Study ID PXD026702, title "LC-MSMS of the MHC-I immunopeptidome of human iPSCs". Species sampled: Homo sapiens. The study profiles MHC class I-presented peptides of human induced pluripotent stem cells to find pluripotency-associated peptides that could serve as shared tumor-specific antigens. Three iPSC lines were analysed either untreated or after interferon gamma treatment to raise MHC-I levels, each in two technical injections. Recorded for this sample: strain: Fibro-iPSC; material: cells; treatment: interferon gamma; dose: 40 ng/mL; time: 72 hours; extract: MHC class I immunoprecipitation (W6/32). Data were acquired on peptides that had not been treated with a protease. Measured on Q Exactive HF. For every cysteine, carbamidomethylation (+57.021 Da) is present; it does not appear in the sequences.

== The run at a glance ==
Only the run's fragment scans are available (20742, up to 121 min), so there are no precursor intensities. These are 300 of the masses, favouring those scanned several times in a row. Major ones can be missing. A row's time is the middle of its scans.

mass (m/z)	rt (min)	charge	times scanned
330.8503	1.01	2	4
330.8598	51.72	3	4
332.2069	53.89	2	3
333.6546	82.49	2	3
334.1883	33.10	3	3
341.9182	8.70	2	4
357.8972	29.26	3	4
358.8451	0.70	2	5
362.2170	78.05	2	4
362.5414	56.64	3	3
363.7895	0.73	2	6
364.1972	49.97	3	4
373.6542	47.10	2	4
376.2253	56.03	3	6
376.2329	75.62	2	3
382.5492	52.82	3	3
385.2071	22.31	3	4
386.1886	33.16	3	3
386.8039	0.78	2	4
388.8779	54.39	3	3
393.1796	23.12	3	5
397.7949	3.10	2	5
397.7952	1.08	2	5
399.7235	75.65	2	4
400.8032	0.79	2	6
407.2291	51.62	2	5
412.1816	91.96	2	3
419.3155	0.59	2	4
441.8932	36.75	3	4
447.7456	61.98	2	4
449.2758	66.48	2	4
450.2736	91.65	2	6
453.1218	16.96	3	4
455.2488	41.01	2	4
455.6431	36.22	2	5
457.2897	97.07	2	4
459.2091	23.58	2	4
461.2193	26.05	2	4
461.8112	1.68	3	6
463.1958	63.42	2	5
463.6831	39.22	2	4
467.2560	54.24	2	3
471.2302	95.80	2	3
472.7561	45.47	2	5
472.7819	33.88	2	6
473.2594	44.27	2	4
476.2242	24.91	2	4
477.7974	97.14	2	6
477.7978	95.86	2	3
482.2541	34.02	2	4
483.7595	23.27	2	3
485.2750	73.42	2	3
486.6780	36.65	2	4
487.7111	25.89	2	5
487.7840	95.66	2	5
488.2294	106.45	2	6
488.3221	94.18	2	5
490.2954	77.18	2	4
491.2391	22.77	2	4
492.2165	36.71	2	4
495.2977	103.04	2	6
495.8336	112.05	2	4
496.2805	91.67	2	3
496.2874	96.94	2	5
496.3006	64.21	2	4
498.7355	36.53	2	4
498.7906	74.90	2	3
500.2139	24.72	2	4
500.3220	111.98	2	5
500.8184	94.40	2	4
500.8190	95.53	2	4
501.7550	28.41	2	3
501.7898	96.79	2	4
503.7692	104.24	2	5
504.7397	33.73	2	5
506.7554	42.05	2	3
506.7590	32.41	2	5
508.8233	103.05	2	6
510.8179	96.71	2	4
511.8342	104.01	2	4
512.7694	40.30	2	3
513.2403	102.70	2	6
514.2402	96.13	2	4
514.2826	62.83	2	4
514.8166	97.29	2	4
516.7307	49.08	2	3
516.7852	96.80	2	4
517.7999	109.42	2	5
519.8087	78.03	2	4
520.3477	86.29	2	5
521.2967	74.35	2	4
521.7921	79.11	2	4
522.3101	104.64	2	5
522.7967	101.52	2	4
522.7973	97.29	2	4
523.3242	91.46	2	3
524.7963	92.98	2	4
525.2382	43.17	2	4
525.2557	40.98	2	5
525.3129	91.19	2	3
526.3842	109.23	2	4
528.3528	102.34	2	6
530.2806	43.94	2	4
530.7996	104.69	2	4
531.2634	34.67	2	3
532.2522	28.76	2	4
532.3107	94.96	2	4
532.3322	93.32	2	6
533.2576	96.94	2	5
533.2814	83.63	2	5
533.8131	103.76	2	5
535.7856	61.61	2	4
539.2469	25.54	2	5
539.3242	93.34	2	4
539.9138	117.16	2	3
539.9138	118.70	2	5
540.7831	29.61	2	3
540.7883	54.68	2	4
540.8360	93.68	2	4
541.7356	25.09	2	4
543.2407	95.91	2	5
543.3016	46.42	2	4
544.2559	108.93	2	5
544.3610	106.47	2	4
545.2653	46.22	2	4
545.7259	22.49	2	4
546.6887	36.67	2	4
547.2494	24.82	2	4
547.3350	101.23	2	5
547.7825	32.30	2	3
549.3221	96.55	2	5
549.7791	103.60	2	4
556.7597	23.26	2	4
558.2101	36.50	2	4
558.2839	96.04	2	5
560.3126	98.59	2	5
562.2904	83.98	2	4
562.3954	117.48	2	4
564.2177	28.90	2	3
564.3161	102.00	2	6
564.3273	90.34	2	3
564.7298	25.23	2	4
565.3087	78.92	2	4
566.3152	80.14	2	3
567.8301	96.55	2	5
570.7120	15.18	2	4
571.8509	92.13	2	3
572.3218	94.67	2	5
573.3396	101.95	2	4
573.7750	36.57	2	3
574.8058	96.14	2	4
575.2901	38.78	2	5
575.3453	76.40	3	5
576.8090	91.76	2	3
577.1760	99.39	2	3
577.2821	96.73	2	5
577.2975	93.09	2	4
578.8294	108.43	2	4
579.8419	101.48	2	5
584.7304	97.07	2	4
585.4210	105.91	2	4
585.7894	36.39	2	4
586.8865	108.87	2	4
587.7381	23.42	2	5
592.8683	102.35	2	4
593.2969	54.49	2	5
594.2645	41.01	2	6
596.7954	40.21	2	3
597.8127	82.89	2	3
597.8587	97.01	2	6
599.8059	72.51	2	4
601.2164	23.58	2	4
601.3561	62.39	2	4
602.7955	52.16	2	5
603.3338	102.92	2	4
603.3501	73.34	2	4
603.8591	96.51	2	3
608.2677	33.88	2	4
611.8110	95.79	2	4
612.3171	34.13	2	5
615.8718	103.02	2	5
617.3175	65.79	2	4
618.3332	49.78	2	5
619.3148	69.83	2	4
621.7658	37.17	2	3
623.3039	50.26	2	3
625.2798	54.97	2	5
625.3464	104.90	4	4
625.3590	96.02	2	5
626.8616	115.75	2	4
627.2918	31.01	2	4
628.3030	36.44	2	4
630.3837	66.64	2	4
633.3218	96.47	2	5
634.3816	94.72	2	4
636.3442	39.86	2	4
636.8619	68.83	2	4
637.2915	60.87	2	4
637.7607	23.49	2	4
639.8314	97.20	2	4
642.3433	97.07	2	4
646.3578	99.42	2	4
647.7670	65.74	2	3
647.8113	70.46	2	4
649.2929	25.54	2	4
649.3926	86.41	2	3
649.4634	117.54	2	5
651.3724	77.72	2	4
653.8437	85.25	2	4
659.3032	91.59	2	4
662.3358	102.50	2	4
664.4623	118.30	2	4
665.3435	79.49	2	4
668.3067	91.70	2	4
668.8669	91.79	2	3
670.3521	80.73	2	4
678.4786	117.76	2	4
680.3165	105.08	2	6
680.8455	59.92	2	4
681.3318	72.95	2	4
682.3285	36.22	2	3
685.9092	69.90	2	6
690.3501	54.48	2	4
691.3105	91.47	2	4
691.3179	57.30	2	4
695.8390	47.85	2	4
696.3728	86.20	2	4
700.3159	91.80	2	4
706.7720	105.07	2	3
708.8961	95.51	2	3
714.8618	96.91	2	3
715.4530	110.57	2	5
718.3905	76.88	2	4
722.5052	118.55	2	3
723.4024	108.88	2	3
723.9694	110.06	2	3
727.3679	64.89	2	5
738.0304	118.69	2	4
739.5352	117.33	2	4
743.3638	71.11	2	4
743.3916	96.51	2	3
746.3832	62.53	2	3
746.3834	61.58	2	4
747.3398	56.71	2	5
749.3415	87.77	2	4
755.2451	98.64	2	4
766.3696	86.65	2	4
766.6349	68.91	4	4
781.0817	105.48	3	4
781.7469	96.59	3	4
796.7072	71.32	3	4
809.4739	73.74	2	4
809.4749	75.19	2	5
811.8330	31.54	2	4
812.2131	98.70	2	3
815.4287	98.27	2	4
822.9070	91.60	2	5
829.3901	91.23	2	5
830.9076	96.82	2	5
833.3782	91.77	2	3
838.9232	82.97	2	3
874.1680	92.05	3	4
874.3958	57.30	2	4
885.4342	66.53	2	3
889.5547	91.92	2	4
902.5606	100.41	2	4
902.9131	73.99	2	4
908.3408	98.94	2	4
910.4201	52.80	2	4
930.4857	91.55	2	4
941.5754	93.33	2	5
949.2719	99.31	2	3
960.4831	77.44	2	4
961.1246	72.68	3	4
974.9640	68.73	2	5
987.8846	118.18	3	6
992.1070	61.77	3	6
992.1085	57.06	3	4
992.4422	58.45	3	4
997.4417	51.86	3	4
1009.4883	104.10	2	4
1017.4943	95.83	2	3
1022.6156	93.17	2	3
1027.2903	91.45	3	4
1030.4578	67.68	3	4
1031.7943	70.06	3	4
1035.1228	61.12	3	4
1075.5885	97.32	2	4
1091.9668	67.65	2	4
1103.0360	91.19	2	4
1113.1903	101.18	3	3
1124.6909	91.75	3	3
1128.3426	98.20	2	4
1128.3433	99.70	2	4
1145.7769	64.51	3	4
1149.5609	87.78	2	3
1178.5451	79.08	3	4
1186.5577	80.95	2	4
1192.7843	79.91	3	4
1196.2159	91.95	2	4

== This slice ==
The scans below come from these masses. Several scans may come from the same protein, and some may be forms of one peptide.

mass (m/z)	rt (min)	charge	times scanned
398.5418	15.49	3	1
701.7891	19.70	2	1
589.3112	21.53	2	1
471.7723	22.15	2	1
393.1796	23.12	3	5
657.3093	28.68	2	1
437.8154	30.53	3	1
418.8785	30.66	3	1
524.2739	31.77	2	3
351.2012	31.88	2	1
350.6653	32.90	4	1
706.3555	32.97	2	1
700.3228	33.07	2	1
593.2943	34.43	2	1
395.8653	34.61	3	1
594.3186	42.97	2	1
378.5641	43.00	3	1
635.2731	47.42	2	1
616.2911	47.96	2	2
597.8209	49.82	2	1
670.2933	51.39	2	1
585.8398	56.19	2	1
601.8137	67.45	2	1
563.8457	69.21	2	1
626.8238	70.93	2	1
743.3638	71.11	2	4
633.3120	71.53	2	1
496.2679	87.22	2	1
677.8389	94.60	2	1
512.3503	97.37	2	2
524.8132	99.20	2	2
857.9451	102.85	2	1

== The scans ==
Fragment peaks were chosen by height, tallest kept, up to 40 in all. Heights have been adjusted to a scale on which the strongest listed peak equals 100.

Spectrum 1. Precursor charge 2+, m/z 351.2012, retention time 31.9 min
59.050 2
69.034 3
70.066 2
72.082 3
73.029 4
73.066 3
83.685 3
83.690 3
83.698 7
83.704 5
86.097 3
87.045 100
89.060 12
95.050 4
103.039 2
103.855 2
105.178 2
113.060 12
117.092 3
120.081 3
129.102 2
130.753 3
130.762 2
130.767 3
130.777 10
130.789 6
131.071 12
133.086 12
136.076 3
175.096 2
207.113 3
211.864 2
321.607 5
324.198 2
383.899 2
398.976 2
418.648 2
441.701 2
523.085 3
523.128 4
Proposed sequence: no confident match

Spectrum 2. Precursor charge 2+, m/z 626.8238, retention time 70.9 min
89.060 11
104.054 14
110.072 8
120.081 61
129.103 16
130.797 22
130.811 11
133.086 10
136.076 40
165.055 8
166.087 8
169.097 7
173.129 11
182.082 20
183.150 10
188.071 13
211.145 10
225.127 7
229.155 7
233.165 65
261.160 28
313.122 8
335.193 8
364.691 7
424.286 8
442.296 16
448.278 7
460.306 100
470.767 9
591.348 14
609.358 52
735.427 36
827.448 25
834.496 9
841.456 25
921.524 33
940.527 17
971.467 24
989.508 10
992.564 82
Proposed sequence: LPAPPHIDVMY
Confidence in the match: confident
Labelled peaks: 182.082: y1, 313.122: y2, 971.467: y8, 211.145: b2, 841.456: b8, 940.527: b9, 470.767: b9 2+, 183.150: a2, 104.054: imm. M, 110.072: imm. H, 136.076: imm. Y

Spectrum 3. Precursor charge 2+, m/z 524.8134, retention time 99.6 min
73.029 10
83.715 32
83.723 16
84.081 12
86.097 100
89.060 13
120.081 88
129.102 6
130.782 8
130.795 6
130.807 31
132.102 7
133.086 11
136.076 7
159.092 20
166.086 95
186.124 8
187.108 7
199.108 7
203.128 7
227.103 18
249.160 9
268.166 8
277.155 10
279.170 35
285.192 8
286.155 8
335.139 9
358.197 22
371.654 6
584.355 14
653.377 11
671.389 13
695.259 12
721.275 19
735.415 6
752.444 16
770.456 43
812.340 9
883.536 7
Proposed sequence: GKVWLSVLF
Confidence in the match: confident
Labelled peaks: 166.086: y1, 279.170: y2, 186.124: b2, 285.192: b3, 584.355: b5, 671.389: b6, 770.456: b7, 883.536: b8, 268.166: b3-NH3, 653.377: b6-H2O, 752.444: b7-H2O, 187.108: int SV, 286.155: int VW, 84.081: imm. K-NH3, 86.097: imm. L/I, 120.081: imm. F, 159.092: imm. W

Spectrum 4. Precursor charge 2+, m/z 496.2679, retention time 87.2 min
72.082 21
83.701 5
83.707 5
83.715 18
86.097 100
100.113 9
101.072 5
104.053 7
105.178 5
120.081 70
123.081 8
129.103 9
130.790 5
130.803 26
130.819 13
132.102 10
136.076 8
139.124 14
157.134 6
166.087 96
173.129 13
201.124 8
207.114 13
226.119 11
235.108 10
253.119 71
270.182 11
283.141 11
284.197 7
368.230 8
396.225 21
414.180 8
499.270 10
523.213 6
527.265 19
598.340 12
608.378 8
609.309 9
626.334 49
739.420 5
Proposed sequence: MPQGLVISF
Confidence in the match: confident
Labelled peaks: 166.087: y1, 253.119: y2, 414.180: b4, 527.265: b5, 626.334: b6, 739.420: b7, 235.108: y2-H2O, 609.309: b6-NH3, 499.270: a5, 598.340: a6, 173.129: int IS-CO, 201.124: int IS, 226.119: int PQ, 270.182: int GLV, 283.141: int PQG, 396.225: int PQGL, 608.378: int PQGLVI, 72.082: imm. V, 86.097: imm. L/I, 101.072: imm. Q, 104.053: imm. M, 120.081: imm. F

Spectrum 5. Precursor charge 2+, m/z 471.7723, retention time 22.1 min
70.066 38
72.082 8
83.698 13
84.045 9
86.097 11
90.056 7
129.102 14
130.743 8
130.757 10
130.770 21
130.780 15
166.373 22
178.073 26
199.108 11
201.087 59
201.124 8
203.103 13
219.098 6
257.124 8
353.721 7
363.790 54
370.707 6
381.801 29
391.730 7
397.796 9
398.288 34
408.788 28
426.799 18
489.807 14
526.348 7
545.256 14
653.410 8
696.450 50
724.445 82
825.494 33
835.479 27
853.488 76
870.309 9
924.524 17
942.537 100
Proposed sequence: RKIPTGAEA
Confidence in the match: confident
Labelled peaks: 90.056: y1, 219.098: y2, 545.256: y6, 398.288: b3, 653.410: b6, 724.445: b7, 853.488: b8, 201.087: y2-H2O, 353.721: b7-H2O 2+, 835.479: b8-H2O, 696.450: a7, 825.494: a8, 942.537: precursor, 70.066: imm. P, 84.045: imm. E-H2O, 86.097: imm. L/I

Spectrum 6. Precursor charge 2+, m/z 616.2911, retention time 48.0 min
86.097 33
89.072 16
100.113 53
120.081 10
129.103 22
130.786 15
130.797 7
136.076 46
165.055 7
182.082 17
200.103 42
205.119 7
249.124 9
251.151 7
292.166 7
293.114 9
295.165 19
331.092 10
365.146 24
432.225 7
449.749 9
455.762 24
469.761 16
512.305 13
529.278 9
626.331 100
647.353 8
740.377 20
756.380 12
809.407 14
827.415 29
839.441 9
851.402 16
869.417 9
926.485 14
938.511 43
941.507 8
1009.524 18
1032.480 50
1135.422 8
Proposed sequence: AQYENPPHIY
Confidence in the match: confident
Labelled peaks: 182.082: y1, 295.165: y2, 432.225: y3, 529.278: y4, 626.331: y5, 740.377: y6, 869.417: y7, 1032.480: y8, 200.103: b2, 851.402: y7-H2O, 251.151: int HI, 293.114: int YE, 86.097: imm. L/I, 136.076: imm. Y

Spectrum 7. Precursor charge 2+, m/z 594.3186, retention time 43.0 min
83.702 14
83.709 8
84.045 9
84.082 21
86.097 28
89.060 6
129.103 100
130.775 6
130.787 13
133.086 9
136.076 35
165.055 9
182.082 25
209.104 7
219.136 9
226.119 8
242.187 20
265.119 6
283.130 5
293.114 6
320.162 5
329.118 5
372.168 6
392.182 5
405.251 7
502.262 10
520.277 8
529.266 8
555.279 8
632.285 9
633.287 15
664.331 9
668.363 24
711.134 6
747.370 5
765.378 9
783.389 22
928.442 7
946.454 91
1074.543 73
Proposed sequence: IKYDLKGSTY
Confidence in the match: confident
Labelled peaks: 182.082: y1, 283.130: y2, 555.279: y5, 668.363: y6, 783.389: y7, 946.454: y8, 1074.543: y9, 242.187: b2, 405.251: b3, 520.277: b4, 265.119: y2-H2O, 765.378: y7-H2O, 928.442: y8-H2O, 529.266: y9-NH3 2+, 502.262: b4-H2O, 392.182: int YDL, 84.082: imm. K-NH3, 86.097: imm. L/I, 136.076: imm. Y

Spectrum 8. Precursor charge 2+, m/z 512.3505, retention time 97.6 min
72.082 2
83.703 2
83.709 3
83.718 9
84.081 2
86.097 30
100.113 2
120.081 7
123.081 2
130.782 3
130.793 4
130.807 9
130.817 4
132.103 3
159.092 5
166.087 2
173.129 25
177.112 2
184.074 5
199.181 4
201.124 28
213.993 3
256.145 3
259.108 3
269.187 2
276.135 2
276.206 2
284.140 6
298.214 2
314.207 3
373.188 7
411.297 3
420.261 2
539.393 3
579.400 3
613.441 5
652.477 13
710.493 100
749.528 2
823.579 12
Proposed sequence: SILPVILRL
Confidence in the match: likely
Labelled peaks: 132.103: y1, 613.441: y5, 710.493: y6, 823.579: y7, 201.124: b2, 314.207: b3, 173.129: a2, 579.400: int PVILR, 72.082: imm. V, 86.097: imm. L/I
Probable second peptide in the scan: KLALLLPWA, charge 2, m/z 512.83; its peaks: 276.135: y2, 373.188: y3, 539.393: b5, 652.477: b6, 749.528: b7

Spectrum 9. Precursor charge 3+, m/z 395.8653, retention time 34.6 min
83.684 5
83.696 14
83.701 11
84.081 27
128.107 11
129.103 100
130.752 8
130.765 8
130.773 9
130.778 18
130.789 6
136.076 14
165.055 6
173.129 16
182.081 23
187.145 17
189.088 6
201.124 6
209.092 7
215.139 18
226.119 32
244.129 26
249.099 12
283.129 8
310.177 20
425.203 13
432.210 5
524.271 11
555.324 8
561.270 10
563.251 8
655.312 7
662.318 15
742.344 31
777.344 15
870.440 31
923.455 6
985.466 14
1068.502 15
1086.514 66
Proposed sequence: VTDKSMVDKY
Confidence in the match: confident
Labelled peaks: 182.081: y1, 310.177: y2, 425.203: y3, 524.271: y4, 655.312: y5, 742.344: y6, 870.440: y7, 985.466: y8, 1086.514: y9, 201.124: b2, 662.318: b6, 1068.502: y9-H2O, 173.129: a2, 244.129: int DK, 432.210: int TDKS, 84.081: imm. K-NH3, 136.076: imm. Y

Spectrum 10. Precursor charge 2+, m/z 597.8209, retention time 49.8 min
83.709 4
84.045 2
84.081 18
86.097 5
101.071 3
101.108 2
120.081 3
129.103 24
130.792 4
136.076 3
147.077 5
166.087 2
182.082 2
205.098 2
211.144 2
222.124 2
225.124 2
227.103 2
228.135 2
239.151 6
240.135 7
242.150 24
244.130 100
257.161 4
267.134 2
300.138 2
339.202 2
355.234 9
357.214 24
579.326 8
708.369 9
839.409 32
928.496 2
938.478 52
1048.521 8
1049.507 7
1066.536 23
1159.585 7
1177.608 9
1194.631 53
Proposed sequence: KQVMEGRVTF
Confidence in the match: confident
Labelled peaks: 166.087: y1, 267.134: y2, 579.326: y5, 708.369: y6, 839.409: y7, 938.478: y8, 1066.536: y9, 257.161: b2, 928.496: b8, 1048.521: y9-H2O, 1049.507: y9-NH3, 239.151: b2-H2O, 240.135: b2-NH3, 339.202: b3-NH3, 101.108: a1, 1194.631: precursor, 84.045: imm. E-H2O, 84.081: imm. K-NH3, 101.071: imm. Q, 120.081: imm. F

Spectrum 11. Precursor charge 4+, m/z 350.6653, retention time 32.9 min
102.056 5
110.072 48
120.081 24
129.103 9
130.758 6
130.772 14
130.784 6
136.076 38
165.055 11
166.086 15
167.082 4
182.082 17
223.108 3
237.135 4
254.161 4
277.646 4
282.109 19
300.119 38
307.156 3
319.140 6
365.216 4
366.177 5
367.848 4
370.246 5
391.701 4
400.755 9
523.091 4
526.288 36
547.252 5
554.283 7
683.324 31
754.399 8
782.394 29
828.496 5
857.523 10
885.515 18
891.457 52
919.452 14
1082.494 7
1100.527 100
Proposed sequence: PSDPRYHEVHY
Confidence in the match: probable
Labelled peaks: 182.082: y1, 319.140: y2, 547.252: y4, 1100.527: y8, 300.119: b3, 167.082: b2-H2O, 282.109: b3-H2O, 237.135: int VH, 254.161: int PR, 366.177: int HEV, 554.283: int PRYH, 683.324: int PRYHE, 782.394: int PRYHEV, 102.056: imm. E, 110.072: imm. H, 136.076: imm. Y

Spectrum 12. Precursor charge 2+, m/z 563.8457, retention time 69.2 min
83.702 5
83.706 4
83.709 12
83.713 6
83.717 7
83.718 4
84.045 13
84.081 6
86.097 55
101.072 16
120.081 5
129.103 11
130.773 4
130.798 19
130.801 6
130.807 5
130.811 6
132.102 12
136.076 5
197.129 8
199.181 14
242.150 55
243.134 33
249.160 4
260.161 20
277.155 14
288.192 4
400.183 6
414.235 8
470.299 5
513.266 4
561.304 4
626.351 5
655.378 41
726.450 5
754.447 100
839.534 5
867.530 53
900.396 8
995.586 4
Proposed sequence: KLIDGQVIQL
Confidence in the match: confident
Labelled peaks: 132.102: y1, 260.161: y2, 470.299: b4, 655.378: b6, 754.447: b7, 867.530: b8, 995.586: b9, 242.150: y2-H2O, 243.134: y2-NH3, 726.450: a7, 839.534: a8, 400.183: int DGQV, 84.045: imm. Q-NH3, 84.081: imm. K-NH3, 86.097: imm. L/I, 101.072: imm. Q

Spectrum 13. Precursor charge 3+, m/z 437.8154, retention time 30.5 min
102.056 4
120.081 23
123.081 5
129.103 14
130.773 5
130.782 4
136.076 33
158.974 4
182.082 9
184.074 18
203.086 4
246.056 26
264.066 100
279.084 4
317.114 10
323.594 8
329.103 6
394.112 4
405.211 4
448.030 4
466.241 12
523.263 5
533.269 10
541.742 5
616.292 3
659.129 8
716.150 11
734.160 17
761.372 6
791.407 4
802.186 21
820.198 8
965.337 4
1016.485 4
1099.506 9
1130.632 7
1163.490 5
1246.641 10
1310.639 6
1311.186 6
Proposed sequence: no peptide assigned

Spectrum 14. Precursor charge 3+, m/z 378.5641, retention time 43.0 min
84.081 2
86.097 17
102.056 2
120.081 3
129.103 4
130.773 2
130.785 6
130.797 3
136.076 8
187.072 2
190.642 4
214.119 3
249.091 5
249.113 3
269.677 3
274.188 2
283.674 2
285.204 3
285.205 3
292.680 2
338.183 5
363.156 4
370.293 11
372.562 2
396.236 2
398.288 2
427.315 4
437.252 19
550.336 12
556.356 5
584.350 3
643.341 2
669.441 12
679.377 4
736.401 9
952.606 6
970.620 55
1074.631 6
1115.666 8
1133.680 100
Proposed sequence: RKIGELVRY
Confidence in the match: confident
Labelled peaks: 338.183: y2, 437.252: y3, 550.336: y4, 679.377: y5, 736.401: y6, 285.204: b2, 398.288: b3, 584.350: b5, 292.680: b5 2+, 952.606: b8, 190.642: b3-H2O 2+, 283.674: b5-H2O 2+, 370.293: a3, 556.356: a5, 372.562: precursor-H2O 3+, 1133.680: precursor, 84.081: imm. K-NH3, 86.097: imm. L/I, 102.056: imm. E, 136.076: imm. Y

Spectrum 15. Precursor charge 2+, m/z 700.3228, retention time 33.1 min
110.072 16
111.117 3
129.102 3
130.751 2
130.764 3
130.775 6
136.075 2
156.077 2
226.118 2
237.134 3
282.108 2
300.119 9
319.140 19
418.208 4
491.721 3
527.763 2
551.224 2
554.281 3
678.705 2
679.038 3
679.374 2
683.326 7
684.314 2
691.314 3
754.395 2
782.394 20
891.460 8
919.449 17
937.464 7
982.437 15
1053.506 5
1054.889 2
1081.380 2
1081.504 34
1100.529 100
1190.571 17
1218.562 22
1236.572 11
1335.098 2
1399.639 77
Same neutral mass as scan 11, at another charge and at about the same time. Recurring here: that scan's b3, y2 and y8.
Proposed sequence: PSDPRYHEVHY
Confidence in the match: confident
Labelled peaks: 319.140: y2, 418.208: y3, 684.314: y5, 1100.529: y8, 300.119: b3, 982.437: b8, 491.721: b8 2+, 1081.504: b9, 1218.562: b10, 282.108: b3-H2O, 1053.506: a9, 1190.571: a10, 691.314: precursor-H2O 2+, 1399.639: precursor, 237.134: int VH, 554.281: int PRYH, 683.326: int PRYHE, 782.394: int PRYHEV, 110.072: imm. H, 136.075: imm. Y

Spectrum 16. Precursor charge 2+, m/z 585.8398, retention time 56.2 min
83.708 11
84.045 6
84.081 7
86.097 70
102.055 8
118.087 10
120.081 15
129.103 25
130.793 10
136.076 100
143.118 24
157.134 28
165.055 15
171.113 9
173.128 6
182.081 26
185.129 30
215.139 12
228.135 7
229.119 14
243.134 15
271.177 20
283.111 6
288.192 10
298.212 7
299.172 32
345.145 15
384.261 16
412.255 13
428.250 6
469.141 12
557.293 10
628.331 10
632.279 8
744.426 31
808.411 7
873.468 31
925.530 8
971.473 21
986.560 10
Proposed sequence: ALIEAEKVAQV
Confidence in the match: confident
Labelled peaks: 118.087: y1, 744.426: y7, 873.468: y8, 986.560: y9, 185.129: b2, 298.212: b3, 925.530: b9, 228.135: y2-H2O, 229.119: y2-NH3, 299.172: y3-H2O, 157.134: a2, 428.250: int AEKV, 84.045: imm. E-H2O, 84.081: imm. K-NH3, 86.097: imm. L/I, 102.055: imm. E

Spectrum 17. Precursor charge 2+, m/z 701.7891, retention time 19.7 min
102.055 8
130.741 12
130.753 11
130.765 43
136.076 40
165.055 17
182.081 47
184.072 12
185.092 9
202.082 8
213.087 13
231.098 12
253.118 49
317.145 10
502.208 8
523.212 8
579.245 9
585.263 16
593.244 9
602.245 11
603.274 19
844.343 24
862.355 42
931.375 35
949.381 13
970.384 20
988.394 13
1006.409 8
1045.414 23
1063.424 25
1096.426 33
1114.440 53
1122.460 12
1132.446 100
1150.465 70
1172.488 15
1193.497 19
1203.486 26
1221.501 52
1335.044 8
Proposed sequence: ETESRSGDSGGSAY
Confidence in the match: confident
Labelled peaks: 182.081: y1, 253.118: y2, 1172.488: y12, 231.098: b2, 603.274: b5, 862.355: b8, 949.381: b9, 1006.409: b10, 1063.424: b11, 1150.465: b12, 1221.501: b13, 523.212: y6-H2O, 213.087: b2-H2O, 585.263: b5-H2O, 844.343: b8-H2O, 931.375: b9-H2O, 988.394: b10-H2O, 1045.414: b11-H2O, 1132.446: b12-H2O, 1203.486: b13-H2O, 602.245: b13-H2O 2+, 102.055: a1, 1122.460: a12, 1193.497: a13, 184.072: int SGG-H2O, 202.082: int SGG, 136.076: imm. Y

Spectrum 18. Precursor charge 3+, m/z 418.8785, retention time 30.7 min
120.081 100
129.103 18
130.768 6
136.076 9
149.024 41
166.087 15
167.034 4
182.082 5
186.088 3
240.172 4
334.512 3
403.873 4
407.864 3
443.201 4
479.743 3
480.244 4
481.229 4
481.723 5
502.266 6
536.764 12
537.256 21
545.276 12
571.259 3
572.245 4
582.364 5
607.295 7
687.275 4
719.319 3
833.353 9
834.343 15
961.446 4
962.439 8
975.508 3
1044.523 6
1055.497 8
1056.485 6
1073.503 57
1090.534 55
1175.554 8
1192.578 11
Proposed sequence: KKFDEGRNNF
Confidence in the match: probable
Labelled peaks: 166.087: y1, 607.295: y5, 129.103: b2 2+, 975.508: b8, 545.276: b9 2+, 719.319: y6-NH3, 833.353: y7-H2O, 834.343: y7-NH3, 240.172: b2-NH3, 502.266: b4-NH3, 479.743: b8-NH3 2+, 536.764: b9-NH3 2+, 120.081: imm. F

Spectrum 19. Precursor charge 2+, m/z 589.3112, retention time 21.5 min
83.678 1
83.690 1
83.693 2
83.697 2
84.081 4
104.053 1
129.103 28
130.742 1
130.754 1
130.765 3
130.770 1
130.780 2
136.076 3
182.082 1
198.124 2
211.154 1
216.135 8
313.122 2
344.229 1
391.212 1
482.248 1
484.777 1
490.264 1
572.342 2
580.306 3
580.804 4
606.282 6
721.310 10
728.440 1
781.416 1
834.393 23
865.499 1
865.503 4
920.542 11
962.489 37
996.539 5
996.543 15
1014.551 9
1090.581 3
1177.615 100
Proposed sequence: SKKIDRHMY
Confidence in the match: confident
Labelled peaks: 182.082: y1, 313.122: y2, 606.282: y4, 721.310: y5, 834.393: y6, 962.489: y7, 1090.581: y8, 216.135: b2, 344.229: b3, 572.342: b5, 728.440: b6, 865.499: b7, 996.539: b8, 198.124: b2-H2O, 490.264: b8-NH3 2+, 580.306: precursor-H2O 2+, 580.804: precursor-NH3 2+, 1177.615: precursor, 84.081: imm. K-NH3, 104.053: imm. M, 136.076: imm. Y

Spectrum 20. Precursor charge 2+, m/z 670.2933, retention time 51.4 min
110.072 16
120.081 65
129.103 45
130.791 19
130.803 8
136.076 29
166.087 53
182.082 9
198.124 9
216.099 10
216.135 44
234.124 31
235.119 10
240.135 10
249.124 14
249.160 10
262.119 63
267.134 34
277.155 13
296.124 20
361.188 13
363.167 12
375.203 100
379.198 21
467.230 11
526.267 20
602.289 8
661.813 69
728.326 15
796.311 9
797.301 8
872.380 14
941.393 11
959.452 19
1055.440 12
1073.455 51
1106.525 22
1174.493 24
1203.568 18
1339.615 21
Proposed sequence: SKYFSDGSSNTF
Confidence in the match: confident
Labelled peaks: 166.087: y1, 267.134: y2, 216.135: b2, 379.198: b3, 526.267: b4, 728.326: b6, 872.380: b8, 1073.455: b10, 1174.493: b11, 249.124: y2-H2O, 363.167: y3-H2O, 796.311: y8-H2O, 797.301: y8-NH3, 198.124: b2-H2O, 361.188: b3-H2O, 941.393: b9-H2O, 1055.440: b10-H2O, 216.099: int NT, 120.081: imm. F, 136.076: imm. Y

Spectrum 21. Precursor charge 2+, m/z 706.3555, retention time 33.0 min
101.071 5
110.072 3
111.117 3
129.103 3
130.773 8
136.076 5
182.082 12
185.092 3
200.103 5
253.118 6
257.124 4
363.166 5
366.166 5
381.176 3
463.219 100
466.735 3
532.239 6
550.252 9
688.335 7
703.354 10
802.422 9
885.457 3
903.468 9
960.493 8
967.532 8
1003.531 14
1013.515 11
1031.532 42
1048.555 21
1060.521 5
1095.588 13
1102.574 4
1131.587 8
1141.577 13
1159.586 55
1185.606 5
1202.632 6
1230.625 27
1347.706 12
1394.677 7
Proposed sequence: RKM[Oxidation]VGDVTGAQAY
Confidence in the match: confident
Labelled peaks: 182.082: y1, 253.118: y2, 381.176: y3, 703.354: b6, 802.422: b7, 903.468: b8, 960.493: b9, 1031.532: b10, 1159.586: b11, 1230.625: b12, 363.166: y3-H2O, 885.457: b8-H2O, 967.532: b10-CH4SO, 1013.515: b10-H2O, 1095.588: b11-CH4SO, 1141.577: b11-H2O, 1003.531: a10, 1131.587: a11, 1202.632: a12, 200.103: int AQ, 257.124: int GAQ, 101.071: imm. Q, 136.076: imm. Y

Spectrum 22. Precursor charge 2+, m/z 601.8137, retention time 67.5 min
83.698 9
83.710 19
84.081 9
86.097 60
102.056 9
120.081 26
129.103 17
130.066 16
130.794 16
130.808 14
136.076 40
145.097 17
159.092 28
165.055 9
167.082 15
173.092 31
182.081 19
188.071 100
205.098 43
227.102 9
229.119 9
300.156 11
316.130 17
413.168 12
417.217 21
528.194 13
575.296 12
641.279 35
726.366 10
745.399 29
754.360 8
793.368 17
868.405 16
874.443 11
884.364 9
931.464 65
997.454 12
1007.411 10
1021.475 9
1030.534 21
Proposed sequence: TAVGEGLDRVW
Confidence in the match: confident
Labelled peaks: 205.098: y1, 575.296: y4, 745.399: y6, 874.443: y7, 931.464: y8, 1030.534: y9, 173.092: b2, 145.097: a2, 300.156: int EGL, 86.097: imm. L/I, 102.056: imm. E, 159.092: imm. W
Probable second peptide in the scan: LPEGEDLNEW, charge 2, m/z 601.27; its peaks: 641.279: b6, 754.360: b7, 868.405: b8, 997.454: b9

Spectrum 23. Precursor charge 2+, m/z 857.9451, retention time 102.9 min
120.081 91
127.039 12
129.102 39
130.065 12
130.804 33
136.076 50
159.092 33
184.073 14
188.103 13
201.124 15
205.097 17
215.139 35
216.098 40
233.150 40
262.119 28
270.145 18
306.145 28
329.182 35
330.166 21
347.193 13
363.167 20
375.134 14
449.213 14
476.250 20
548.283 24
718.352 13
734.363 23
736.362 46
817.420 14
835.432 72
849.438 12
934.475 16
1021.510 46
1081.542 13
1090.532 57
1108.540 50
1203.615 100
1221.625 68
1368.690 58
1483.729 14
Proposed sequence: TSVPDHVVWSLFNTL
Confidence in the match: confident
Labelled peaks: 233.150: y2, 347.193: y3, 736.362: b7, 835.432: b8, 1021.510: b9, 1108.540: b10, 1221.625: b11, 1368.690: b12, 215.139: y2-H2O, 329.182: y3-H2O, 330.166: y3-NH3, 476.250: y4-H2O, 270.145: b3-H2O, 718.352: b7-H2O, 817.420: b8-H2O, 1090.532: b10-H2O, 1203.615: b11-H2O, 849.438: precursor-NH3 2+, 188.103: int NT-CO, 201.124: int SL, 216.098: int NT, 262.119: int FN, 363.167: int FNT, 449.213: int VPDH, 548.283: int PDHVV, 734.363: int PDHVVW, 120.081: imm. F, 159.092: imm. W

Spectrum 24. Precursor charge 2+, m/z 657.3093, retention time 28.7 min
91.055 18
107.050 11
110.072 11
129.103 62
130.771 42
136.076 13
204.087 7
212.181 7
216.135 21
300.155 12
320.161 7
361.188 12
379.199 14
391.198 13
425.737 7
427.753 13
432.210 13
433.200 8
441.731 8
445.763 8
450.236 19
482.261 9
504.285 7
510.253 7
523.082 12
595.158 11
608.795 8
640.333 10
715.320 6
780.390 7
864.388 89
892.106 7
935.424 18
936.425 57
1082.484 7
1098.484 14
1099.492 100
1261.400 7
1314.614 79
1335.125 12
Proposed sequence: SKYAPEEGNRY
Confidence in the match: probable
Labelled peaks: 864.388: y7, 935.424: y8, 1098.484: y9, 216.135: b2, 379.199: b3, 450.236: b4, 361.188: b3-H2O, 136.076: imm. Y

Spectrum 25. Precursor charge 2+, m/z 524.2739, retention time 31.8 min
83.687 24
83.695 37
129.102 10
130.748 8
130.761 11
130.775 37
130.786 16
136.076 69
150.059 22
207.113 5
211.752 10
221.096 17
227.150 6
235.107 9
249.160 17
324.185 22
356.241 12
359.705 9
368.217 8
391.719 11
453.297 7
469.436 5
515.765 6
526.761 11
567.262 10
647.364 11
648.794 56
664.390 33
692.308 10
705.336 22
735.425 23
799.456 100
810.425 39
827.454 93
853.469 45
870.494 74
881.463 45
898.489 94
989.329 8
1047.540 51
Proposed sequence: RKAPPNYAM
Confidence in the match: confident
Labelled peaks: 150.059: y1, 221.096: y2, 692.308: y6, 356.241: b3, 453.297: b4, 227.150: b4 2+, 664.390: b6, 827.454: b7, 898.489: b8, 647.364: b6-NH3, 324.185: b6-NH3 2+, 810.425: b7-NH3, 881.463: b8-NH3, 799.456: a7, 870.494: a8, 515.765: precursor-NH3 2+, 1047.540: precursor, 207.113: int YA-CO, 235.107: int YA, 136.076: imm. Y

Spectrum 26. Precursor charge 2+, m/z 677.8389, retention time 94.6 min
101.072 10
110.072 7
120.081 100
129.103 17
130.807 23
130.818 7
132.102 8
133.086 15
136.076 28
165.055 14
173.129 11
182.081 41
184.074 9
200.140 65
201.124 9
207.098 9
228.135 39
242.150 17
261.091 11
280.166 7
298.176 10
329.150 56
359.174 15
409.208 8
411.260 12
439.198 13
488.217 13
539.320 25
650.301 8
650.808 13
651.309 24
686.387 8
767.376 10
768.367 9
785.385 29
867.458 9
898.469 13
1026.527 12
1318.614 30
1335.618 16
Proposed sequence: NIMEPSLLQFY
Confidence in the match: confident
Labelled peaks: 182.081: y1, 329.150: y2, 867.458: y7, 228.135: b2, 359.174: b3, 488.217: b4, 785.385: b7, 898.469: b8, 1026.527: b9, 439.198: y3-H2O, 767.376: b7-H2O, 768.367: b7-NH3, 200.140: a2, 173.129: int SL-CO, 201.124: int SL, 242.150: int LQ, 261.091: int ME, 280.166: int PSL-H2O, 298.176: int PSL, 411.260: int PSLL, 539.320: int PSLLQ, 686.387: int PSLLQF, 101.072: imm. Q, 120.081: imm. F, 136.076: imm. Y

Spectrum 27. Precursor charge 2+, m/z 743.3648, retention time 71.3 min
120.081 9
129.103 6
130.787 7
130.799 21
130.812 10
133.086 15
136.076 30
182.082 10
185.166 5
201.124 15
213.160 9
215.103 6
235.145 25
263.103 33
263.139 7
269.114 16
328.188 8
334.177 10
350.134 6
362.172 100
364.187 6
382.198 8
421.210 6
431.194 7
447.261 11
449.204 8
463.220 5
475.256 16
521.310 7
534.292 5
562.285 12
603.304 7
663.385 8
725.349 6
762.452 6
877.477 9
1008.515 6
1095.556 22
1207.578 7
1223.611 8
Proposed sequence: unassigned

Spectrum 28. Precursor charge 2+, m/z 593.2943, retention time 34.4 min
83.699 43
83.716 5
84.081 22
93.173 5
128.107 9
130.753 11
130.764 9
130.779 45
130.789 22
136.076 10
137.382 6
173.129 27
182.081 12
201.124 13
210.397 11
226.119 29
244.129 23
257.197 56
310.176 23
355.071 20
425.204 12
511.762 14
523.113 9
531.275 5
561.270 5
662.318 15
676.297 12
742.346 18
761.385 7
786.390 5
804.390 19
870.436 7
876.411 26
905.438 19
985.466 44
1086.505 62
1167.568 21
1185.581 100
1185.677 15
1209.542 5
Same neutral mass as scan 9, at another charge and at about the same time. The peaks in common include scan 9's b6, y1, y2, y3, y6, y7, y8 and y9.
Proposed sequence: VTDKSMVDKY
Confidence in the match: confident
Labelled peaks: 182.081: y1, 310.176: y2, 425.204: y3, 742.346: y6, 870.436: y7, 985.466: y8, 1086.505: y9, 201.124: b2, 531.275: b5, 662.318: b6, 761.385: b7, 876.411: b8, 173.129: a2, 1185.581: precursor, 84.081: imm. K-NH3, 136.076: imm. Y

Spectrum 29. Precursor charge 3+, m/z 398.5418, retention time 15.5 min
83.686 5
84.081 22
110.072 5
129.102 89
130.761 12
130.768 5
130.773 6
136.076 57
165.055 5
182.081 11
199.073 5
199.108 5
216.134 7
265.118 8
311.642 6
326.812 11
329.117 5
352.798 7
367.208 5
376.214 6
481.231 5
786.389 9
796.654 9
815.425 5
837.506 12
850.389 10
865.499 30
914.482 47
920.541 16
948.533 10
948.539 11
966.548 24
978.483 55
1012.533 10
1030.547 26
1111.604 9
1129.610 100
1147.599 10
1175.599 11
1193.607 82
Against scan 19, the neutral mass is about 16.00 Da heavier. The peaks in common include scan 19's b2, b7 and y1. Shifted by that mass: that scan's b8 to 1012.533, y2 to 329.117, y6 to 850.389, y7 to 978.483.
Proposed sequence: SKKIDRHM[Oxidation]Y
Confidence in the match: confident
Labelled peaks: 182.081: y1, 329.117: y2, 311.642: y4 2+, 850.389: y6, 978.483: y7, 216.134: b2, 865.499: b7, 1012.533: b8, 265.118: y2-CH4SO, 786.389: y6-CH4SO, 914.482: y7-CH4SO, 481.231: y7-NH3 2+, 199.108: b2-NH3, 948.539: b8-CH4SO, 837.506: a7, 1193.607: precursor, 84.081: imm. K-NH3, 110.072: imm. H, 136.076: imm. Y

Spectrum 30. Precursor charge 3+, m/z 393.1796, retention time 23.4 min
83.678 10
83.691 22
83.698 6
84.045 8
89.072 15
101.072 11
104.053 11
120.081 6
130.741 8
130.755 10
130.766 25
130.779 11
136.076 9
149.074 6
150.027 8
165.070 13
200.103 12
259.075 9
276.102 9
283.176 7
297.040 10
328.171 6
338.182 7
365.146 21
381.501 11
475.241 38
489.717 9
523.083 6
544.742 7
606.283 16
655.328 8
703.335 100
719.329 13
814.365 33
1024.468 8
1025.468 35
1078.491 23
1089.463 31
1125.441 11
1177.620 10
Proposed sequence: AQM[Oxidation]QPMHRY
Confidence in the match: confident
Labelled peaks: 338.182: y2, 475.241: y3, 606.283: y4, 703.335: y5, 489.717: y7 2+, 200.103: b2, 814.365: y6-NH3, 1089.463: y8-NH3, 276.102: int QM[Oxidation], 84.045: imm. Q-NH3, 101.072: imm. Q, 104.053: imm. M, 136.076: imm. Y

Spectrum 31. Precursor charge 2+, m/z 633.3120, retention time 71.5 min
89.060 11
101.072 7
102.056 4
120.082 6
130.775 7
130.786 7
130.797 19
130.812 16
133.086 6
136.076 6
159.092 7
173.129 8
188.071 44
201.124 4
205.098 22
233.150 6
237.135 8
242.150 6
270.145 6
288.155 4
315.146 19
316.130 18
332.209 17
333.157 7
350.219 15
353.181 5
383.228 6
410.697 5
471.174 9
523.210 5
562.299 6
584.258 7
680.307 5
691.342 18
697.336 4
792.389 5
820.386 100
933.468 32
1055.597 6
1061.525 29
Proposed sequence: HVLPDEELQW
Confidence in the match: confident
Labelled peaks: 205.098: y1, 333.157: y2, 237.135: b2, 350.219: b3, 562.299: b5, 691.342: b6, 820.386: b7, 410.697: b7 2+, 933.468: b8, 1061.525: b9, 315.146: y2-H2O, 316.130: y2-NH3, 332.209: b3-H2O, 792.389: a7, 242.150: int LQ, 471.174: int PDEE, 584.258: int PDEEL, 101.072: imm. Q, 102.056: imm. E, 159.092: imm. W

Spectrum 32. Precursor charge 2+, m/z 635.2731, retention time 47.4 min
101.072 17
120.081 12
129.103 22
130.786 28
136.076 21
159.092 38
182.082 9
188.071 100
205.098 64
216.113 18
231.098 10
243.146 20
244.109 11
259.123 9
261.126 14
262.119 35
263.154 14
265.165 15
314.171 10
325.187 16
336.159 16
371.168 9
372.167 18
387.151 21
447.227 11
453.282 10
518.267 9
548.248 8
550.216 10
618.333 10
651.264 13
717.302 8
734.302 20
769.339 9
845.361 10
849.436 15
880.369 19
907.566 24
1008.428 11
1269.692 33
Proposed sequence: YPSSDTTQQGW
Confidence in the match: confident
Labelled peaks: 205.098: y1, 262.119: y2, 261.126: b2, 550.216: b5, 651.264: b6, 880.369: b8, 1008.428: b9, 244.109: y2-H2O, 372.167: y3-H2O, 734.302: b7-H2O, 387.151: int PSSD, 101.072: imm. Q, 136.076: imm. Y, 159.092: imm. W

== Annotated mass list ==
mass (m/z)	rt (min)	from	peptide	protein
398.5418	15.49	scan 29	SKKIDRHM[Oxidation]Y	RPL19
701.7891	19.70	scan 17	ETESRSGDSGGSAY	SNX17
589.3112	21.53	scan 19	SKKIDRHMY	RPL19
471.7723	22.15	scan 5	RKIPTGAEA	SLC4A7
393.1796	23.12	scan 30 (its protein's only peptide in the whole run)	AQM[Oxidation]QPMHRY	SOX2 (rests on one peptide)
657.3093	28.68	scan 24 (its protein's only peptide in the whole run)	SKYAPEEGNRY	UHRF2 (rests on one peptide)
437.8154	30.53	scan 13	unlabelled	-
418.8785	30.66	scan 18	KKFDEGRNNF	P4HB
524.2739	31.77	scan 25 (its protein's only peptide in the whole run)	RKAPPNYAM	RTF1 (rests on one peptide)
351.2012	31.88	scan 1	unlabelled	-
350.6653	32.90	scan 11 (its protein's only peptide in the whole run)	PSDPRYHEVHY	NSUN5 (rests on one peptide)
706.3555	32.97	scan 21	RKM[Oxidation]VGDVTGAQAY	IFITM3 (or a close relative)
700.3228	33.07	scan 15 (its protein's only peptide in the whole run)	PSDPRYHEVHY	NSUN5 (rests on one peptide)
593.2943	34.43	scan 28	VTDKSMVDKY	ECPAS
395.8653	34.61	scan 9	VTDKSMVDKY	ECPAS
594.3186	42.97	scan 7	IKYDLKGSTY	PIPSL (or a close relative)
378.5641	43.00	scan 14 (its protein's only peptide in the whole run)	RKIGELVRY	ADAR (rests on one peptide)
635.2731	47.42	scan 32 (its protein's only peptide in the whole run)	YPSSDTTQQGW	RBPMS2 (rests on one peptide)
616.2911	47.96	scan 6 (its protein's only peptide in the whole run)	AQYENPPHIY	MYO1F (or a close relative) (rests on one peptide)
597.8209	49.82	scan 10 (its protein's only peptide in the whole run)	KQVMEGRVTF	GGA2 (rests on one peptide)
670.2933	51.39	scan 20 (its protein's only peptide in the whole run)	SKYFSDGSSNTF	BTBD3 (rests on one peptide)
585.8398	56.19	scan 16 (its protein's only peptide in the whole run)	ALIEAEKVAQV	ERLIN2 (rests on one peptide)
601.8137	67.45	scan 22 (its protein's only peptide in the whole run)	TAVGEGLDRVW	ANTKMT (rests on one peptide)
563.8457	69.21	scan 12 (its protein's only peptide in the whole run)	KLIDGQVIQL	ZNF143 (rests on one peptide)
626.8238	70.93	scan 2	LPAPPHIDVMY	NCBP1
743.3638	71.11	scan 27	unlabelled	-
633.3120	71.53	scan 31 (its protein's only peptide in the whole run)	HVLPDEELQW	SIGMAR1 (rests on one peptide)
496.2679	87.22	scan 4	MPQGLVISF	BUB1
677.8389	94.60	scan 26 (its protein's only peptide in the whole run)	NIMEPSLLQFY	USP33 (rests on one peptide)
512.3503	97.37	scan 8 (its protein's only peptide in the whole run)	SILPVILRL (uncertain)	OR51B2, if the peptide is right (rests on one peptide)
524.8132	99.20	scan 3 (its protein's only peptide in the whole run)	GKVWLSVLF	GJA1 (rests on one peptide)
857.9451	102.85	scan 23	TSVPDHVVWSLFNTL	IFITM3 (or a close relative)

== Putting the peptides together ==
- Scans 21 and 23: 2 peptides of Interferon-induced transmembrane protein 3 (IFITM3, Q01628). These scans cover residues 52-66 and 87-99 of its 133 residues. Each could also come from a close relative.